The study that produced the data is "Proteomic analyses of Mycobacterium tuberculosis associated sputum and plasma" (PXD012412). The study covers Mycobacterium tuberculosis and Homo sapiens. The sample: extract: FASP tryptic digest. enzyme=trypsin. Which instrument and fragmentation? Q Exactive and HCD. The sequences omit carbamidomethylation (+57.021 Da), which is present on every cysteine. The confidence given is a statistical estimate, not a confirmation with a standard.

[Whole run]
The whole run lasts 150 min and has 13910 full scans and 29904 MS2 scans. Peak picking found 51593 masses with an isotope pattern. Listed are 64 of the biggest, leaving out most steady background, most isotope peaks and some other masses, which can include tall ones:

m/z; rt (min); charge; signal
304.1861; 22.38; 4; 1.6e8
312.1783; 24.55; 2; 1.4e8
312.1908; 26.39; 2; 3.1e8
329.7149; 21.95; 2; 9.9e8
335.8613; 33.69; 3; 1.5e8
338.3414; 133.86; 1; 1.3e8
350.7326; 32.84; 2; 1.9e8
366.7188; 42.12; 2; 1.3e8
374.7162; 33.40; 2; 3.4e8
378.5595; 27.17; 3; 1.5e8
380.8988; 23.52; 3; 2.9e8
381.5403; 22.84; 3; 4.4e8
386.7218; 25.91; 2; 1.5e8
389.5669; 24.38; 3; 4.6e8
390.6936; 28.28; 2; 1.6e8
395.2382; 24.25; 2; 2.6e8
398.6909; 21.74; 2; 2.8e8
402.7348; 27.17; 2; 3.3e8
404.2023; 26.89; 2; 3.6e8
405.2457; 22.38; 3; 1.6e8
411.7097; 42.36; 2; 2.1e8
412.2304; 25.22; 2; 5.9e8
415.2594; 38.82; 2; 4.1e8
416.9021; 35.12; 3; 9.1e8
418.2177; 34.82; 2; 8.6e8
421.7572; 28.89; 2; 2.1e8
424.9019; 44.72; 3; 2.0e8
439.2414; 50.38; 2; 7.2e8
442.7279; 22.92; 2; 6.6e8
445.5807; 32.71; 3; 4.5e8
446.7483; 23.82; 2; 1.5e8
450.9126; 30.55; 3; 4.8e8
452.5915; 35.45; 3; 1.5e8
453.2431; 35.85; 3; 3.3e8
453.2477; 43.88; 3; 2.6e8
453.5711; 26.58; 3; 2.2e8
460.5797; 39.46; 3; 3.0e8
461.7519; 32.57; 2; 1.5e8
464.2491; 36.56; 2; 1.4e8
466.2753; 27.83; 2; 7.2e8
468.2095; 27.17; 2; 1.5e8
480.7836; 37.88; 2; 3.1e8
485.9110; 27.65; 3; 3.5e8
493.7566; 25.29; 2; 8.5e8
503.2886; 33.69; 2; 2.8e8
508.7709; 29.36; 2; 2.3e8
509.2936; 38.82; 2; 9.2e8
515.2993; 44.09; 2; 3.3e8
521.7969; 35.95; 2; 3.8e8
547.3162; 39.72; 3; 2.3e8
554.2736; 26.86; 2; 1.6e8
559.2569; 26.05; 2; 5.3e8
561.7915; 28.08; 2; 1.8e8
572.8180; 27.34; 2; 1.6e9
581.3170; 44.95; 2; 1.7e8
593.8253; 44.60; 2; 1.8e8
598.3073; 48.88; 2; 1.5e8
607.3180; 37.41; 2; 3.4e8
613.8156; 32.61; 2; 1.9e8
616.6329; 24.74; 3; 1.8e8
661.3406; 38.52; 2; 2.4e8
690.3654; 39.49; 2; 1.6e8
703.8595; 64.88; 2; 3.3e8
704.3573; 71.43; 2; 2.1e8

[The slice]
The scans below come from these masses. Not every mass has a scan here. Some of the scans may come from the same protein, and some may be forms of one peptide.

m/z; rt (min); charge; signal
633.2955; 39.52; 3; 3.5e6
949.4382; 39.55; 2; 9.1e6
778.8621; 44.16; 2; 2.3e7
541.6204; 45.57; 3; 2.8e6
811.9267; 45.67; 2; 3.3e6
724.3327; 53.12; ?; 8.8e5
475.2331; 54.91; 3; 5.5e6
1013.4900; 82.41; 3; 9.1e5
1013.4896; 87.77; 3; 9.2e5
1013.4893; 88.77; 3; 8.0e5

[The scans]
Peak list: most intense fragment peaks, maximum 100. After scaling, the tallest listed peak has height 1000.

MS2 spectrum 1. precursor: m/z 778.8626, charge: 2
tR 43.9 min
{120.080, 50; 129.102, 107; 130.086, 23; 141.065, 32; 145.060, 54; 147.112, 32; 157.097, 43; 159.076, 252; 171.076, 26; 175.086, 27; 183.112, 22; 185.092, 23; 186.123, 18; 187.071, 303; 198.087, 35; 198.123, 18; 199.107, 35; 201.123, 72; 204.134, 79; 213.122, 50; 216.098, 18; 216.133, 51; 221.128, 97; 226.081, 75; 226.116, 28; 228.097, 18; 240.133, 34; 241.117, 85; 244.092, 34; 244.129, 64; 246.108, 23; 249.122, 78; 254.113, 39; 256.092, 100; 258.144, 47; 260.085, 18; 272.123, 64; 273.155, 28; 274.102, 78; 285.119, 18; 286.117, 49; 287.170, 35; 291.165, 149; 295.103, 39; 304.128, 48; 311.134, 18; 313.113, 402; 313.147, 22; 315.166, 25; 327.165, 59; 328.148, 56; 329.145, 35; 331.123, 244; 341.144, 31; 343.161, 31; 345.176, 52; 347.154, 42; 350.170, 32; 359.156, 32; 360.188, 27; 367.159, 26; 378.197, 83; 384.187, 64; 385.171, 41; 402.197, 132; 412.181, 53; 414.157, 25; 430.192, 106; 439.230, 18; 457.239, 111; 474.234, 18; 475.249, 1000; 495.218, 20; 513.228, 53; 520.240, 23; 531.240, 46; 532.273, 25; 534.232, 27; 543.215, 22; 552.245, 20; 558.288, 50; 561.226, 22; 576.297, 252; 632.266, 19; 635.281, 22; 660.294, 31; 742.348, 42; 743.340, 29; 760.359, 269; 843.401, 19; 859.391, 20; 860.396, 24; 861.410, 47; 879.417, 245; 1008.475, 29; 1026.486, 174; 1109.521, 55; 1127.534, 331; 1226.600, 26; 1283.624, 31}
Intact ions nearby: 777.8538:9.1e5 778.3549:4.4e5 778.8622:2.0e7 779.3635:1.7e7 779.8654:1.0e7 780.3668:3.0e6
Ions assigned:
| m/z | ion |
|---|---|
| 147.112 | y1 |
| 204.134 | y2 |
| 291.165 | y3 |
| 378.197 | y4 |
| 475.249 | y5 |
| 576.297 | y6 |
| 879.417 | y8 |
| 1026.486 | y9 |
| 1127.534 | y10 |
| 1226.600 | y11 |
| 1283.624 | y12 |
| 187.071 | b2 |
| 274.102 | b3 |
| 331.123 | b4 |
| 430.192 | b5 |
| 531.240 | b6 |
| 129.102 | y1-H2O |
| 130.086 | y1-NH3 |
| 186.123 | y2-H2O |
| 273.155 | y3-H2O |
| 360.188 | y4-H2O |
| 457.239 | y5-H2O |
| 558.288 | y6-H2O |
| 760.359 | y7-H2O |
| 861.410 | y8-H2O |
| 1008.475 | y9-H2O |
| 1109.521 | y10-H2O |
| 256.092 | b3-H2O |
| 313.113 | b4-H2O |
| 412.181 | b5-H2O |
| 513.228 | b6-H2O |
| 660.294 | b7-H2O |
| 159.076 | a2 |
| 246.108 | a3 |
| 402.197 | a5 |
| 145.060 | SG internal |
| 157.097 | GV internal |
| 183.112 | VT-H2O internal |
| 185.092 | PS internal |
| 198.087 | ASG-H2O internal |
| 199.107 | TP internal |
| 201.123 | VT internal |
| 216.098 | ASG internal |
| 221.128 | TF-CO internal |
| 226.116 | SGV-H2O internal |
| 240.133 | GVT-H2O internal |
| 244.129 | SGV internal |
| 249.122 | TF internal |
| 254.113 | PSS-H2O internal |
| 258.144 | GVT internal |
| 272.123 | PSS internal |
| 286.117 | TW(ox)-H2O internal |
| 304.128 | TW(ox) internal |
| 315.166 | ASGV internal |
| 329.145 | PSSG internal |
| 345.176 | SGVT internal |
| 350.170 | TFT internal |
| 552.245 | TFTW(ox) internal |
| 120.080 | immonium F |
Match: DASGVTFTW(ox)TPSSGK
Confidence in the match: 75%
Source protein: Immunoglobulin heavy constant alpha 1 (IGHA1, P01876), if the peptide is right

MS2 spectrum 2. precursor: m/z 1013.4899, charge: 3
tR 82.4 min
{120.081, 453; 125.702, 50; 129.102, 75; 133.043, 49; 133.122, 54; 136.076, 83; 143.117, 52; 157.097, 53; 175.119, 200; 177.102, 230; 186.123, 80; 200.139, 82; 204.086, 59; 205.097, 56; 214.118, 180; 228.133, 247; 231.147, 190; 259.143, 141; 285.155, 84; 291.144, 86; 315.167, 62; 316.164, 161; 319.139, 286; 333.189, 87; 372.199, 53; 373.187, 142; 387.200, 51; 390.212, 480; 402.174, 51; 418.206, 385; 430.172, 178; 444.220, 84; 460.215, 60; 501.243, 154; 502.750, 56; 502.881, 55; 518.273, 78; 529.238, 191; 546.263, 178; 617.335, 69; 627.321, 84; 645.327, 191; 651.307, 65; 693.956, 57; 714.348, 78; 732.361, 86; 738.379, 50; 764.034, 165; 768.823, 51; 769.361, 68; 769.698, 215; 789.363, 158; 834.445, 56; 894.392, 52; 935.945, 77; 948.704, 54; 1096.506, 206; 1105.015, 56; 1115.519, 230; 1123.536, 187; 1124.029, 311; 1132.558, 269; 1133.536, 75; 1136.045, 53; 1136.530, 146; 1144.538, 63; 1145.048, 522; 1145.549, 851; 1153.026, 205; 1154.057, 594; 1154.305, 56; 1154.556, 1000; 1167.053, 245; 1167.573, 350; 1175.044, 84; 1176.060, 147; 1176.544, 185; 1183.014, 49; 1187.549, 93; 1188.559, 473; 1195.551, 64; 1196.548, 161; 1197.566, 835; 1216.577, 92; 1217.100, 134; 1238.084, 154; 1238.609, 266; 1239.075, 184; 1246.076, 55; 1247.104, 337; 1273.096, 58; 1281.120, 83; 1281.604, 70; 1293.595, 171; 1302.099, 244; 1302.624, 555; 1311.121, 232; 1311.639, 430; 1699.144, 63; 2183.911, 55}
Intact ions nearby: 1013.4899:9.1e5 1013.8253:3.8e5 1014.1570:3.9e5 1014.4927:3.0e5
Ions assigned:
| m/z | ion |
|---|---|
| 175.119 | y1 |
| 1154.057 | y18^2 |
| 1197.566 | y19^2 |
| 1247.104 | y20^2 |
| 1311.121 | y21^2 |
| 205.097 | b2 |
| 319.139 | b4 |
| 418.206 | b5 |
| 546.263 | b6 |
| 645.327 | b7 |
| 732.361 | b8 |
| 1133.536 | b21^2 |
| 1096.506 | y17-H2O^2 |
| 1145.048 | y18-H2O^2 |
| 1145.549 | y18-NH3^2 |
| 1188.559 | y19-H2O^2 |
| 1238.084 | y20-H2O^2 |
| 1238.609 | y20-NH3^2 |
| 1302.099 | y21-H2O^2 |
| 1302.624 | y21-NH3^2 |
| 529.238 | b6-NH3 |
| 627.321 | b7-H2O |
| 714.348 | b8-H2O |
| 177.102 | a2 |
| 291.144 | a4 |
| 390.212 | a5 |
| 617.335 | a7 |
| 129.102 | GV-CO internal |
| 157.097 | GV internal |
| 186.123 | NV-CO internal |
| 200.139 | VQ-CO internal |
| 214.118 | NV internal |
| 228.133 | VQ internal |
| 285.155 | GVQ internal |
| 315.167 | QVS internal |
| 120.081 | immonium F |
| 136.076 | immonium Y |
| 1154.556 | y18^2 M+1 |
Match: GFGGVQVSPPNENVAIYNPFRPWWER plus a sodium ion in place of a proton (+21.982 Da), site not determined
Confidence in the match: 40%
Source protein: Pancreatic alpha-amylase (AMY2A, P04746), if the peptide is right

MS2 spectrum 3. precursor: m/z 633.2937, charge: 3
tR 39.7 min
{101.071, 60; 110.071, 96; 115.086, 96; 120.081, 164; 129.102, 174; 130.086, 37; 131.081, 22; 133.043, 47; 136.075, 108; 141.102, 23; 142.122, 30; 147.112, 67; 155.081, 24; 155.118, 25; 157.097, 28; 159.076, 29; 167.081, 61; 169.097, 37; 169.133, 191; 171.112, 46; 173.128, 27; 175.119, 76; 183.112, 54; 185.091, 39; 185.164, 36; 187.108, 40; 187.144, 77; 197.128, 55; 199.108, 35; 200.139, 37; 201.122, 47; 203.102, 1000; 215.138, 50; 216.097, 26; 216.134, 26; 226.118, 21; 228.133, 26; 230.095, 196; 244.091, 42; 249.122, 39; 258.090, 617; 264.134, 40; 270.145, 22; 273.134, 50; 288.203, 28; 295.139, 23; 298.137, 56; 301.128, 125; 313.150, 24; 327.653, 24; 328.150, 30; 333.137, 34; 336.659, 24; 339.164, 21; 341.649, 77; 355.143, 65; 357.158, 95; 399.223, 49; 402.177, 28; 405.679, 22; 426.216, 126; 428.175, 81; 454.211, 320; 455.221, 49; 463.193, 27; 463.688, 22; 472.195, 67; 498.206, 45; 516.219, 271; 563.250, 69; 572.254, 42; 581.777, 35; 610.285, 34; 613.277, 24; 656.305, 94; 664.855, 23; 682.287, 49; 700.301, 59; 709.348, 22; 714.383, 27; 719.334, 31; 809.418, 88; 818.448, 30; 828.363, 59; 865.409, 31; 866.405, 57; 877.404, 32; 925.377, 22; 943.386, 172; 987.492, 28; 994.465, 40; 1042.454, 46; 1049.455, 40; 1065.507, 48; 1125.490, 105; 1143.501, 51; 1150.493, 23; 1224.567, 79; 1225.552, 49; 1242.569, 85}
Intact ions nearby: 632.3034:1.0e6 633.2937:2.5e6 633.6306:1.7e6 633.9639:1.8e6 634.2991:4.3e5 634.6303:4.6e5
Ions assigned:
| m/z | ion |
|---|---|
| 203.102 | y2 |
| 399.223 | y4 |
| 656.305 | y6 |
| 301.128 | b2 |
| 402.177 | b3 |
| 516.219 | b4 |
| 700.301 | b6 |
| 828.363 | b7 |
| 943.386 | b8 |
| 472.195 | b8^2 |
| 1042.454 | b9 |
| 1143.501 | b10 |
| 572.254 | b10^2 |
| 1242.569 | b11 |
| 185.091 | y2-H2O |
| 498.206 | b4-H2O |
| 298.137 | b5-H2O^2 |
| 682.287 | b6-H2O |
| 341.649 | b6-H2O^2 |
| 405.679 | b7-H2O^2 |
| 925.377 | b8-H2O |
| 463.193 | b8-H2O^2 |
| 463.688 | b8-NH3^2 |
| 1125.490 | b10-H2O |
| 563.250 | b10-H2O^2 |
| 1224.567 | b11-H2O |
| 1225.552 | b11-NH3 |
| 273.134 | a2 |
| 169.133 | VP-CO internal |
| 173.128 | VT-CO internal |
| 183.112 | VT-H2O internal |
| 197.128 | VP internal |
| 201.122 | VT internal |
| 216.097 | TN internal |
| 230.095 | PC-CO internal |
| 244.091 | QD internal |
| 258.090 | PC internal |
| 295.139 | TNP-H2O internal |
| 313.150 | TNP internal |
| 355.143 | PCP internal |
| 357.158 | VPC internal |
| 428.175 | PSQD internal |
| 454.211 | VPCP internal |
| 101.071 | immonium Q |
| 110.071 | immonium H |
| 133.043 | immonium C(cam) |
| 136.075 | immonium Y |
Match: HYTNPSQDVTVPCPVPS
Confidence in the match: 99%
Source protein: Immunoglobulin heavy constant alpha 1 (IGHA1, P01876)

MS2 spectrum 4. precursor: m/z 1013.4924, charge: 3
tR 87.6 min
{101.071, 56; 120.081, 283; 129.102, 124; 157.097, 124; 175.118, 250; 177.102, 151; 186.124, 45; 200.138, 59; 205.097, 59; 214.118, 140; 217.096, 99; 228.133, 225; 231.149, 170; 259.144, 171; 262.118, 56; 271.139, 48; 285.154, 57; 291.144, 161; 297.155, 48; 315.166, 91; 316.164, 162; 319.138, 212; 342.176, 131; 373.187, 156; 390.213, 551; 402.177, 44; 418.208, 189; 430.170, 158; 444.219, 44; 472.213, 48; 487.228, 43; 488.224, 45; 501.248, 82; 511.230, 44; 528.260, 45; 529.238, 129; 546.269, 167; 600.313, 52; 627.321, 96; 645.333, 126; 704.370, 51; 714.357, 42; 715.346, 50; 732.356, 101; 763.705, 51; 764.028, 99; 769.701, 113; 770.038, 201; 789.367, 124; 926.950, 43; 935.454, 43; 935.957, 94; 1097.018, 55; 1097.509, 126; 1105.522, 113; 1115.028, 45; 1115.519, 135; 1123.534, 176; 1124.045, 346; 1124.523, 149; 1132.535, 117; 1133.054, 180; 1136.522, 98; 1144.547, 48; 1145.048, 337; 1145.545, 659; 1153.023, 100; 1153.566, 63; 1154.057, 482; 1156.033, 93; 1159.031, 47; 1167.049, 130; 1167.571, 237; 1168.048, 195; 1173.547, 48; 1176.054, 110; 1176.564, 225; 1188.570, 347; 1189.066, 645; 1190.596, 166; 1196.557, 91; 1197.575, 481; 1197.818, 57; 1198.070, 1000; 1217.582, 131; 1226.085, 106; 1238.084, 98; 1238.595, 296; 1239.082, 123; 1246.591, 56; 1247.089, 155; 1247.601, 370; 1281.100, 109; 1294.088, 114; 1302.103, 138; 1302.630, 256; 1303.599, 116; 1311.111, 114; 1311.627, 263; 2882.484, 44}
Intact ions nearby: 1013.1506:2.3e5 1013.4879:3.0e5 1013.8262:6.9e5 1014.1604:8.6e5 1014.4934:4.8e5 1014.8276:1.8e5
Ions assigned:
| m/z | ion |
|---|---|
| 175.118 | y1 |
| 935.454 | y14^2 |
| 1105.522 | y17^2 |
| 1154.057 | y18^2 |
| 1197.575 | y19^2 |
| 1247.089 | y20^2 |
| 1311.111 | y21^2 |
| 205.097 | b2 |
| 262.118 | b3 |
| 319.138 | b4 |
| 418.208 | b5 |
| 546.269 | b6 |
| 645.333 | b7 |
| 732.356 | b8 |
| 926.950 | y14-NH3^2 |
| 1097.018 | y17-NH3^2 |
| 1145.048 | y18-H2O^2 |
| 1145.545 | y18-NH3^2 |
| 1188.570 | y19-H2O^2 |
| 1189.066 | y19-NH3^2 |
| 1238.084 | y20-H2O^2 |
| 1238.595 | y20-NH3^2 |
| 1302.630 | y21-NH3^2 |
| 528.260 | b6-H2O |
| 529.238 | b6-NH3 |
| 627.321 | b7-H2O |
| 714.357 | b8-H2O |
| 715.346 | b8-NH3 |
| 177.102 | a2 |
| 291.144 | a4 |
| 390.213 | a5 |
| 704.370 | a8 |
| 214.118 | GGV internal |
| 285.154 | GVQ internal |
| 297.155 | QVS-H2O internal |
| 315.166 | QVS internal |
| 342.176 | GGVQ internal |
| 101.071 | immonium Q |
| 120.081 | immonium F |
| 935.957 | y14^2 M+1 |
| 1198.070 | y19^2 M+1 |
| 1247.601 | y20^2 M+1 |
Match: GFGGVQVSPPNENVAIYNPFRPWWER and a sodium ion in place of a proton (+21.982 Da), position not fixed by the fragments
Confidence in the match: 40%
Source protein: Pancreatic alpha-amylase (AMY2A, P04746), if the peptide is right

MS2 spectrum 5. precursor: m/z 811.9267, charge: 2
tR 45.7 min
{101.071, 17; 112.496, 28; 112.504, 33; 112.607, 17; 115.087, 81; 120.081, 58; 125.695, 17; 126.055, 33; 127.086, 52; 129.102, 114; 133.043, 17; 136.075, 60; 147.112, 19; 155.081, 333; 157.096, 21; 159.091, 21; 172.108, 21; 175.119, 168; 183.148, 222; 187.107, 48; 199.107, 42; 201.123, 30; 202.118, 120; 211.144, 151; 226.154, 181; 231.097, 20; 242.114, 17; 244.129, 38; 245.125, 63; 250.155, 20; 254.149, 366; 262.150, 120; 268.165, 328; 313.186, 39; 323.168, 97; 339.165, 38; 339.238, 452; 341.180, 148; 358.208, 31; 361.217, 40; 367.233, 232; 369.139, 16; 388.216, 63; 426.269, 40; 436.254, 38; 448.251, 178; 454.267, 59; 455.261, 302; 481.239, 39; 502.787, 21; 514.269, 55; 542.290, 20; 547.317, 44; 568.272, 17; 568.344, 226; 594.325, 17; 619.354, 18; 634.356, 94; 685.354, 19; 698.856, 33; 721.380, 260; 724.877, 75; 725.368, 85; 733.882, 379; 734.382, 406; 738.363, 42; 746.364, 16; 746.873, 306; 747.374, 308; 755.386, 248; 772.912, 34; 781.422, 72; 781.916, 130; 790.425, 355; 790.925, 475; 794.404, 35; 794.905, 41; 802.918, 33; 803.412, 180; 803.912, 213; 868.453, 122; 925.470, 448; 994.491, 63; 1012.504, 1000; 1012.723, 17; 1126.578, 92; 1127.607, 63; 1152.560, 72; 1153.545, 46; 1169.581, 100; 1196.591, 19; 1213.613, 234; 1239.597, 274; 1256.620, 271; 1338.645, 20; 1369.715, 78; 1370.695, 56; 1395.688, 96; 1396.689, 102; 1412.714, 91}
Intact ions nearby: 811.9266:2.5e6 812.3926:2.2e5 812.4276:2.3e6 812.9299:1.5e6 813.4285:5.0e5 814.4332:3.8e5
Ions assigned:
| m/z | ion |
|---|---|
| 175.119 | y1 |
| 262.150 | y2 |
| 361.217 | y3 |
| 448.251 | y4 |
| 547.317 | y5 |
| 634.356 | y6 |
| 721.380 | y7 |
| 868.453 | y8 |
| 925.470 | y9 |
| 1012.504 | y10 |
| 1169.581 | y11 |
| 1256.620 | y12 |
| 1412.714 | y14 |
| 755.386 | y15^2 |
| 211.144 | b2 |
| 268.165 | b3 |
| 367.233 | b4 |
| 454.267 | b5 |
| 724.877 | b15^2 |
| 245.125 | y2-NH3 |
| 994.491 | y10-H2O |
| 1152.560 | y11-NH3 |
| 1239.597 | y12-NH3 |
| 1338.645 | y13-NH3 |
| 1395.688 | y14-NH3 |
| 746.873 | y15-NH3^2 |
| 250.155 | b3-H2O |
| 436.254 | b5-H2O |
| 594.325 | b6-NH3 |
| 183.148 | a2 |
| 339.238 | a4 |
| 426.269 | a5 |
| 802.918 | precursor-H2O^2 |
| 803.412 | precursor-NH3^2 |
| 127.086 | PG-CO internal |
| 129.102 | GV-CO internal |
| 155.081 | PG internal |
| 157.096 | GV internal |
| 187.107 | VS internal |
| 244.129 | GVS internal |
| 254.149 | PGV internal |
| 341.180 | PGVS internal |
| 120.081 | immonium F |
| 747.374 | y15-NH3^2 M+1 |
| 803.912 | precursor-NH3^2 M+1 |
| 1396.689 | y14-NH3 M+1 |
Match: LPGVSR(cit)SGFSSVSVSR
Confidence in the match: 90%
Source protein: Keratin, type II cytoskeletal 6A (KRT6A, P02538) (or a close relative), a common contaminant

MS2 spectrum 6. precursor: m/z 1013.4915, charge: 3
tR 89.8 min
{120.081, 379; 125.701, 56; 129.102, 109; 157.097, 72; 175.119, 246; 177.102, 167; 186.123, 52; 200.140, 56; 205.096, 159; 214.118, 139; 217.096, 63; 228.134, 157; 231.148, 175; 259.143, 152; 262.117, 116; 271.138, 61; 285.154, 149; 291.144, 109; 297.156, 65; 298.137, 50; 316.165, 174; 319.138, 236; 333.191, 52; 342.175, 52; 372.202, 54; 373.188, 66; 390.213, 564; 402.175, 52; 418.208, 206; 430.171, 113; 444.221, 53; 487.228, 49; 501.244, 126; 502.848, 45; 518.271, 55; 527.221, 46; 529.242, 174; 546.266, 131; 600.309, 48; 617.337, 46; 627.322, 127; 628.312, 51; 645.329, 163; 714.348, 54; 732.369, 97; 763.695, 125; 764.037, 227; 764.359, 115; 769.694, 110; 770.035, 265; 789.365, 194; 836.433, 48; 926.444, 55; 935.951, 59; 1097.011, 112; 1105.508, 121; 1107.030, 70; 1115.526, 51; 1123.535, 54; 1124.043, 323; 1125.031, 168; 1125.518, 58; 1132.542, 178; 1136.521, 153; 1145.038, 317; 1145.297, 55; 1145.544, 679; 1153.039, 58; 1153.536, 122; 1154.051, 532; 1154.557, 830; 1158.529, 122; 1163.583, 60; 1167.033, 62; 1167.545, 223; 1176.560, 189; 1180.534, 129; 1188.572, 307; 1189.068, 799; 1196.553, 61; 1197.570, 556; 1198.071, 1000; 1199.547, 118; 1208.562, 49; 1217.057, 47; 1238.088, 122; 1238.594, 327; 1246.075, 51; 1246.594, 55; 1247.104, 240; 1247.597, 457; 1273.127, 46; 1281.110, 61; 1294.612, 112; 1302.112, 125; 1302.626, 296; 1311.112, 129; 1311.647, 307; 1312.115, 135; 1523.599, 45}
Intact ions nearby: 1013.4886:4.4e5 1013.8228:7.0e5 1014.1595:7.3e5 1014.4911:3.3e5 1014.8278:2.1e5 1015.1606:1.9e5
Ions assigned:
| m/z | ion |
|---|---|
| 175.119 | y1 |
| 1154.051 | y18^2 |
| 1197.570 | y19^2 |
| 1247.104 | y20^2 |
| 205.096 | b2 |
| 262.117 | b3 |
| 319.138 | b4 |
| 418.208 | b5 |
| 546.266 | b6 |
| 645.329 | b7 |
| 732.369 | b8 |
| 1097.011 | y17-NH3^2 |
| 1145.038 | y18-H2O^2 |
| 1145.544 | y18-NH3^2 |
| 1188.572 | y19-H2O^2 |
| 1189.068 | y19-NH3^2 |
| 1238.088 | y20-H2O^2 |
| 1238.594 | y20-NH3^2 |
| 1302.112 | y21-H2O^2 |
| 1302.626 | y21-NH3^2 |
| 529.242 | b6-NH3 |
| 627.322 | b7-H2O |
| 628.312 | b7-NH3 |
| 714.348 | b8-H2O |
| 1125.031 | b21-NH3^2 |
| 177.102 | a2 |
| 291.144 | a4 |
| 390.213 | a5 |
| 518.271 | a6 |
| 617.337 | a7 |
| 129.102 | GV-CO internal |
| 157.097 | GV internal |
| 186.123 | NV-CO internal |
| 200.140 | VQ-CO internal |
| 214.118 | NV internal |
| 228.134 | VQ internal |
| 285.154 | GVQ internal |
| 342.175 | GGVQ internal |
| 120.081 | immonium F |
| 1154.557 | y18^2 M+1 |
| 1198.071 | y19^2 M+1 |
| 1247.597 | y20^2 M+1 |
Match: GFGGVQVSPPNENVAIYNPFRPWWER plus a sodium ion in place of a proton (+21.982 Da), site not determined
Confidence in the match: 40%
Source protein: Pancreatic alpha-amylase (AMY2A, P04746), if the peptide is right

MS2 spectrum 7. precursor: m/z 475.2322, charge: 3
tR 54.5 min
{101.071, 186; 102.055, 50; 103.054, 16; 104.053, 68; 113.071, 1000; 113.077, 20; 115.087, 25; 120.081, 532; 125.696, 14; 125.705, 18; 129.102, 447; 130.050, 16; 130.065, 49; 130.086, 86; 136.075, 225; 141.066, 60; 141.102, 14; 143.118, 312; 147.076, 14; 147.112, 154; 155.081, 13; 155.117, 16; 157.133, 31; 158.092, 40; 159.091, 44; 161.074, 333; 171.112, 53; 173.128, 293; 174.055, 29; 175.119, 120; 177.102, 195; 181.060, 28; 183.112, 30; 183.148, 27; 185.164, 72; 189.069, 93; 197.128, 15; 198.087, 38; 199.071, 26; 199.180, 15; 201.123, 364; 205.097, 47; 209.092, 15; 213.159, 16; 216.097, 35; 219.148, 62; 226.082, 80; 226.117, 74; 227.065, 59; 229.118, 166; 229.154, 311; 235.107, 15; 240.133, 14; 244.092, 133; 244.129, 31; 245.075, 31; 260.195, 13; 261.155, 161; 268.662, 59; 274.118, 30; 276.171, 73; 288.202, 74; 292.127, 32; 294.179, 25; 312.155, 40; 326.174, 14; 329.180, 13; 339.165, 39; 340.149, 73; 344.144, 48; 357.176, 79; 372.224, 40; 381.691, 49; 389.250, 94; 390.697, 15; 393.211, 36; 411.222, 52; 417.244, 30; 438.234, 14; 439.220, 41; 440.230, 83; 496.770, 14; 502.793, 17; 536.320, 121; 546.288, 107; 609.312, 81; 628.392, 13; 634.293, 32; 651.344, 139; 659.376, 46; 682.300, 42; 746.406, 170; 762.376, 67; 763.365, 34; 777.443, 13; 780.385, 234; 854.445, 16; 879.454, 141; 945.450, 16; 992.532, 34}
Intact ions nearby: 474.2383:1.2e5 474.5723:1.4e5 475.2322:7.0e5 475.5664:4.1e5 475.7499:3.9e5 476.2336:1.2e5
Ions assigned:
| m/z | ion |
|---|---|
| 147.112 | y1 |
| 261.155 | y2 |
| 389.250 | y3 |
| 536.320 | y4 |
| 268.662 | y4^2 |
| 651.344 | y5 |
| 326.174 | y5^2 |
| 780.385 | y6 |
| 390.697 | y6^2 |
| 879.454 | y7 |
| 440.230 | y7^2 |
| 992.532 | y8 |
| 496.770 | y8^2 |
| 189.069 | b2 |
| 129.102 | y1-H2O |
| 130.086 | y1-NH3 |
| 244.129 | y2-NH3 |
| 372.224 | y3-NH3 |
| 762.376 | y6-H2O |
| 763.365 | y6-NH3 |
| 381.691 | y6-H2O^2 |
| 609.312 | y10-H2O^2 |
| 161.074 | a2 |
| 344.144 | VED internal |
| 357.176 | QDL internal |
| 101.071 | immonium Q |
| 102.055 | immonium E |
| 104.053 | immonium M |
| 120.081 | immonium F |
Match: GMQDLVEDFKNK
Confidence in the match: 99%
Source protein: Keratin, type II cytoskeletal 6A (KRT6A, P02538) (or a close relative), a common contaminant

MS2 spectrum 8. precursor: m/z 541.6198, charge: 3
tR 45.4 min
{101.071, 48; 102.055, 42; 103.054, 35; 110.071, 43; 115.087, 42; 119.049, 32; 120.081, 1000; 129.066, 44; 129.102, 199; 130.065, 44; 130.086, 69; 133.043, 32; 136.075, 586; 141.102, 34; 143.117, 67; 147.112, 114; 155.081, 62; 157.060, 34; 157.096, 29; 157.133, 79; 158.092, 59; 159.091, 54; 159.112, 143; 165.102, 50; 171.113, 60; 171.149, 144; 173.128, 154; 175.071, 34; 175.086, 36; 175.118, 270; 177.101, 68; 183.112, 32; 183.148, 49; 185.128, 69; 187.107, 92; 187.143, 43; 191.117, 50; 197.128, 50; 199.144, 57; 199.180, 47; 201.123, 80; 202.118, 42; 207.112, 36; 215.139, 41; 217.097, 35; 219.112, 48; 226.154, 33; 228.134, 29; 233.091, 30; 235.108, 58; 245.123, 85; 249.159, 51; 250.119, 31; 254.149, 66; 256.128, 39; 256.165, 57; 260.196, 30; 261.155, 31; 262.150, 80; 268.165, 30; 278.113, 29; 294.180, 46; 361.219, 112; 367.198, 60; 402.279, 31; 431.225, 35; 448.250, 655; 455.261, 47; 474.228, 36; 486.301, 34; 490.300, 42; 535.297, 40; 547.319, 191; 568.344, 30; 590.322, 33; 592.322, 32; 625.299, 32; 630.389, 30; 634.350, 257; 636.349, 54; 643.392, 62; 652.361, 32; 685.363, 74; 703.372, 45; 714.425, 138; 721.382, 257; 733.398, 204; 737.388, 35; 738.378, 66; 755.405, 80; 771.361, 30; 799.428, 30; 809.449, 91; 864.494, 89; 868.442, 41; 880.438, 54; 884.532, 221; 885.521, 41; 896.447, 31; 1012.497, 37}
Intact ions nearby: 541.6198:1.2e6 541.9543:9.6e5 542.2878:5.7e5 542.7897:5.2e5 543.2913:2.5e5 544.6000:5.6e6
Same neutral mass as scan 5, at another charge and at about the same time. Shared peaks include that scan's y1, y2, y3, y4, y5, y6, y7 and y10.
Ions assigned:
| m/z | ion |
|---|---|
| 175.118 | y1 |
| 262.150 | y2 |
| 361.219 | y3 |
| 448.250 | y4 |
| 547.319 | y5 |
| 634.350 | y6 |
| 721.382 | y7 |
| 1012.497 | y10 |
| 268.165 | b3 |
| 755.405 | b8 |
| 158.092 | y1-NH3 |
| 245.123 | y2-NH3 |
| 431.225 | y4-NH3 |
| 703.372 | y7-H2O |
| 737.388 | b8-H2O |
| 738.378 | b8-NH3 |
| 183.148 | a2 |
| 254.149 | PGV internal |
| 120.081 | immonium F |
Match: LPGVSR(cit)SGFSSVSVSR
Confidence in the match: 90%
Source protein: Keratin, type II cytoskeletal 6A (KRT6A, P02538) (or a close relative), a common contaminant

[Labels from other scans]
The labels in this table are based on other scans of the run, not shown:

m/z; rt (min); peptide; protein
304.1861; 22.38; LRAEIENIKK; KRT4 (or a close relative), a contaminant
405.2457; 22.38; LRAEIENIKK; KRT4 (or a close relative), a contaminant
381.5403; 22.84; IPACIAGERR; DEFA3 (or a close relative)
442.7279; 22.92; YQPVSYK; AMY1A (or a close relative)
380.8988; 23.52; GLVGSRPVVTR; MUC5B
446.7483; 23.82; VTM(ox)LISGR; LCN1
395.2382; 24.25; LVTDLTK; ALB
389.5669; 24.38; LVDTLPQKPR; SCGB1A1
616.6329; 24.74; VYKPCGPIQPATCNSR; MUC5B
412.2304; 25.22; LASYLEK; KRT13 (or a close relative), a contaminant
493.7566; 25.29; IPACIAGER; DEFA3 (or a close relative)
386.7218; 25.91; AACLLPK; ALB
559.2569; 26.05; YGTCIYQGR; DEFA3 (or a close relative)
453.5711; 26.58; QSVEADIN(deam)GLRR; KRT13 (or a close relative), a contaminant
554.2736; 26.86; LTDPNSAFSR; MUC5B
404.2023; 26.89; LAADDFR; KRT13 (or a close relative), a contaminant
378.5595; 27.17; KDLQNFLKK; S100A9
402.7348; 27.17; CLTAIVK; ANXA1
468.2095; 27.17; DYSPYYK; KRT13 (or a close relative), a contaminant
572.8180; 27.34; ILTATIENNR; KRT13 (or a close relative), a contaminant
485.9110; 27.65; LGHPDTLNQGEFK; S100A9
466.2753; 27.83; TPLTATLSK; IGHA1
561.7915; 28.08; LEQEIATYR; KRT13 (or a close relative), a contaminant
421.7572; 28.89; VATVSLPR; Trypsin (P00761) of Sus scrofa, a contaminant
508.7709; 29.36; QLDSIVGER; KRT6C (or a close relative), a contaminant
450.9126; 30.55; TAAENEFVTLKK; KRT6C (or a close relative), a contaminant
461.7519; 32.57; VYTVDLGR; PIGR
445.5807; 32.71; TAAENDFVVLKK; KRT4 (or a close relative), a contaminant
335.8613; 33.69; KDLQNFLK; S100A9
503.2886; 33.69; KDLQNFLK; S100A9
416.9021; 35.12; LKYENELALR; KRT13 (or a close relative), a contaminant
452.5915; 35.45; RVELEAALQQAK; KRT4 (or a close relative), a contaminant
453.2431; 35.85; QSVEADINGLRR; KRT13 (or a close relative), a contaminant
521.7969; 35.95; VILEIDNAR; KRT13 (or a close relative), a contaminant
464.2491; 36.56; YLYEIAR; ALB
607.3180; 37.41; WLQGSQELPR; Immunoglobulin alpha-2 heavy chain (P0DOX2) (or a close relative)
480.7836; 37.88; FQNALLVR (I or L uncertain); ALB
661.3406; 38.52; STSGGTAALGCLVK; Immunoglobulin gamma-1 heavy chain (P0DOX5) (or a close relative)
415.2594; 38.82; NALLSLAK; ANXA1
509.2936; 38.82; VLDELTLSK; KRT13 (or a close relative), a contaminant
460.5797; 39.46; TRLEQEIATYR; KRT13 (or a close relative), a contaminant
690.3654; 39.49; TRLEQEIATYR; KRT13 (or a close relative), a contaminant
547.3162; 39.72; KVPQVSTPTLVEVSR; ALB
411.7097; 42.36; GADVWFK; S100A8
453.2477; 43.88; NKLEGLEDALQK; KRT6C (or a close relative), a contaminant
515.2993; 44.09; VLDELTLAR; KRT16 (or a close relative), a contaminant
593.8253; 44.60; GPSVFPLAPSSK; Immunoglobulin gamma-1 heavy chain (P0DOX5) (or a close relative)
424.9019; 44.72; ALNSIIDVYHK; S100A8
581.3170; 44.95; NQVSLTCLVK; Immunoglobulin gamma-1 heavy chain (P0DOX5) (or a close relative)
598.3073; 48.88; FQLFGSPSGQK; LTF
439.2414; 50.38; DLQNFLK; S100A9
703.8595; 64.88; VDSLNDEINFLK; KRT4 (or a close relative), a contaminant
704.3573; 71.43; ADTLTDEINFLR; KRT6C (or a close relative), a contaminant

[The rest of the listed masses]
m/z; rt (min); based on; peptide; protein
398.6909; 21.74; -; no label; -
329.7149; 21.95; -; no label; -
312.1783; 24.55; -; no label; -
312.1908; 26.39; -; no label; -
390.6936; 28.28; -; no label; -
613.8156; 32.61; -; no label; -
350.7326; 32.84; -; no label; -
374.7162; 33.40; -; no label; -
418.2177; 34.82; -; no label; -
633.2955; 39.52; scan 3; HYTNPSQDVTVPCPVPS; IGHA1
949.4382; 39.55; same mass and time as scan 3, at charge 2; HYTNPSQDVTVPCPVPS; IGHA1
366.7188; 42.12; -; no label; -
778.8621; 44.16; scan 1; DASGVTFTW(ox)TPSSGK (uncertain); IGHA1, if the peptide is right
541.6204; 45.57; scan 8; LPGVSR(cit)SGFSSVSVSR; KRT6A (or a close relative), a contaminant
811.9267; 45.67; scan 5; LPGVSR(cit)SGFSSVSVSR; KRT6A (or a close relative), a contaminant
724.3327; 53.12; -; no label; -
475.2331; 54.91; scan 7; GMQDLVEDFKNK; KRT6A (or a close relative), a contaminant
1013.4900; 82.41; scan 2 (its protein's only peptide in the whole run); GFGGVQVSPPNENVAIYNPFRPWWER with a sodium ion in place of a proton (+21.982 Da) (unlocalised) (only a guess); AMY2A, if the peptide is right (rests on one peptide)
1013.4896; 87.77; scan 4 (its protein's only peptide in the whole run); GFGGVQVSPPNENVAIYNPFRPWWER with a sodium ion in place of a proton (+21.982 Da) (unlocalised) (only a guess); AMY2A, if the peptide is right (rests on one peptide)
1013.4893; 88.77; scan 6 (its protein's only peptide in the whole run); GFGGVQVSPPNENVAIYNPFRPWWER + a sodium ion in place of a proton (+21.982 Da) (site open) (only a guess); AMY2A, if the peptide is right (rests on one peptide)
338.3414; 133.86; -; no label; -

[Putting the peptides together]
- Scans 5, 7 and 8: 2 peptides of Keratin, type II cytoskeletal 6A (KRT6A, P02538), a common contaminant. These scans cover residues 25-40 and 241-252 of its 564 residues.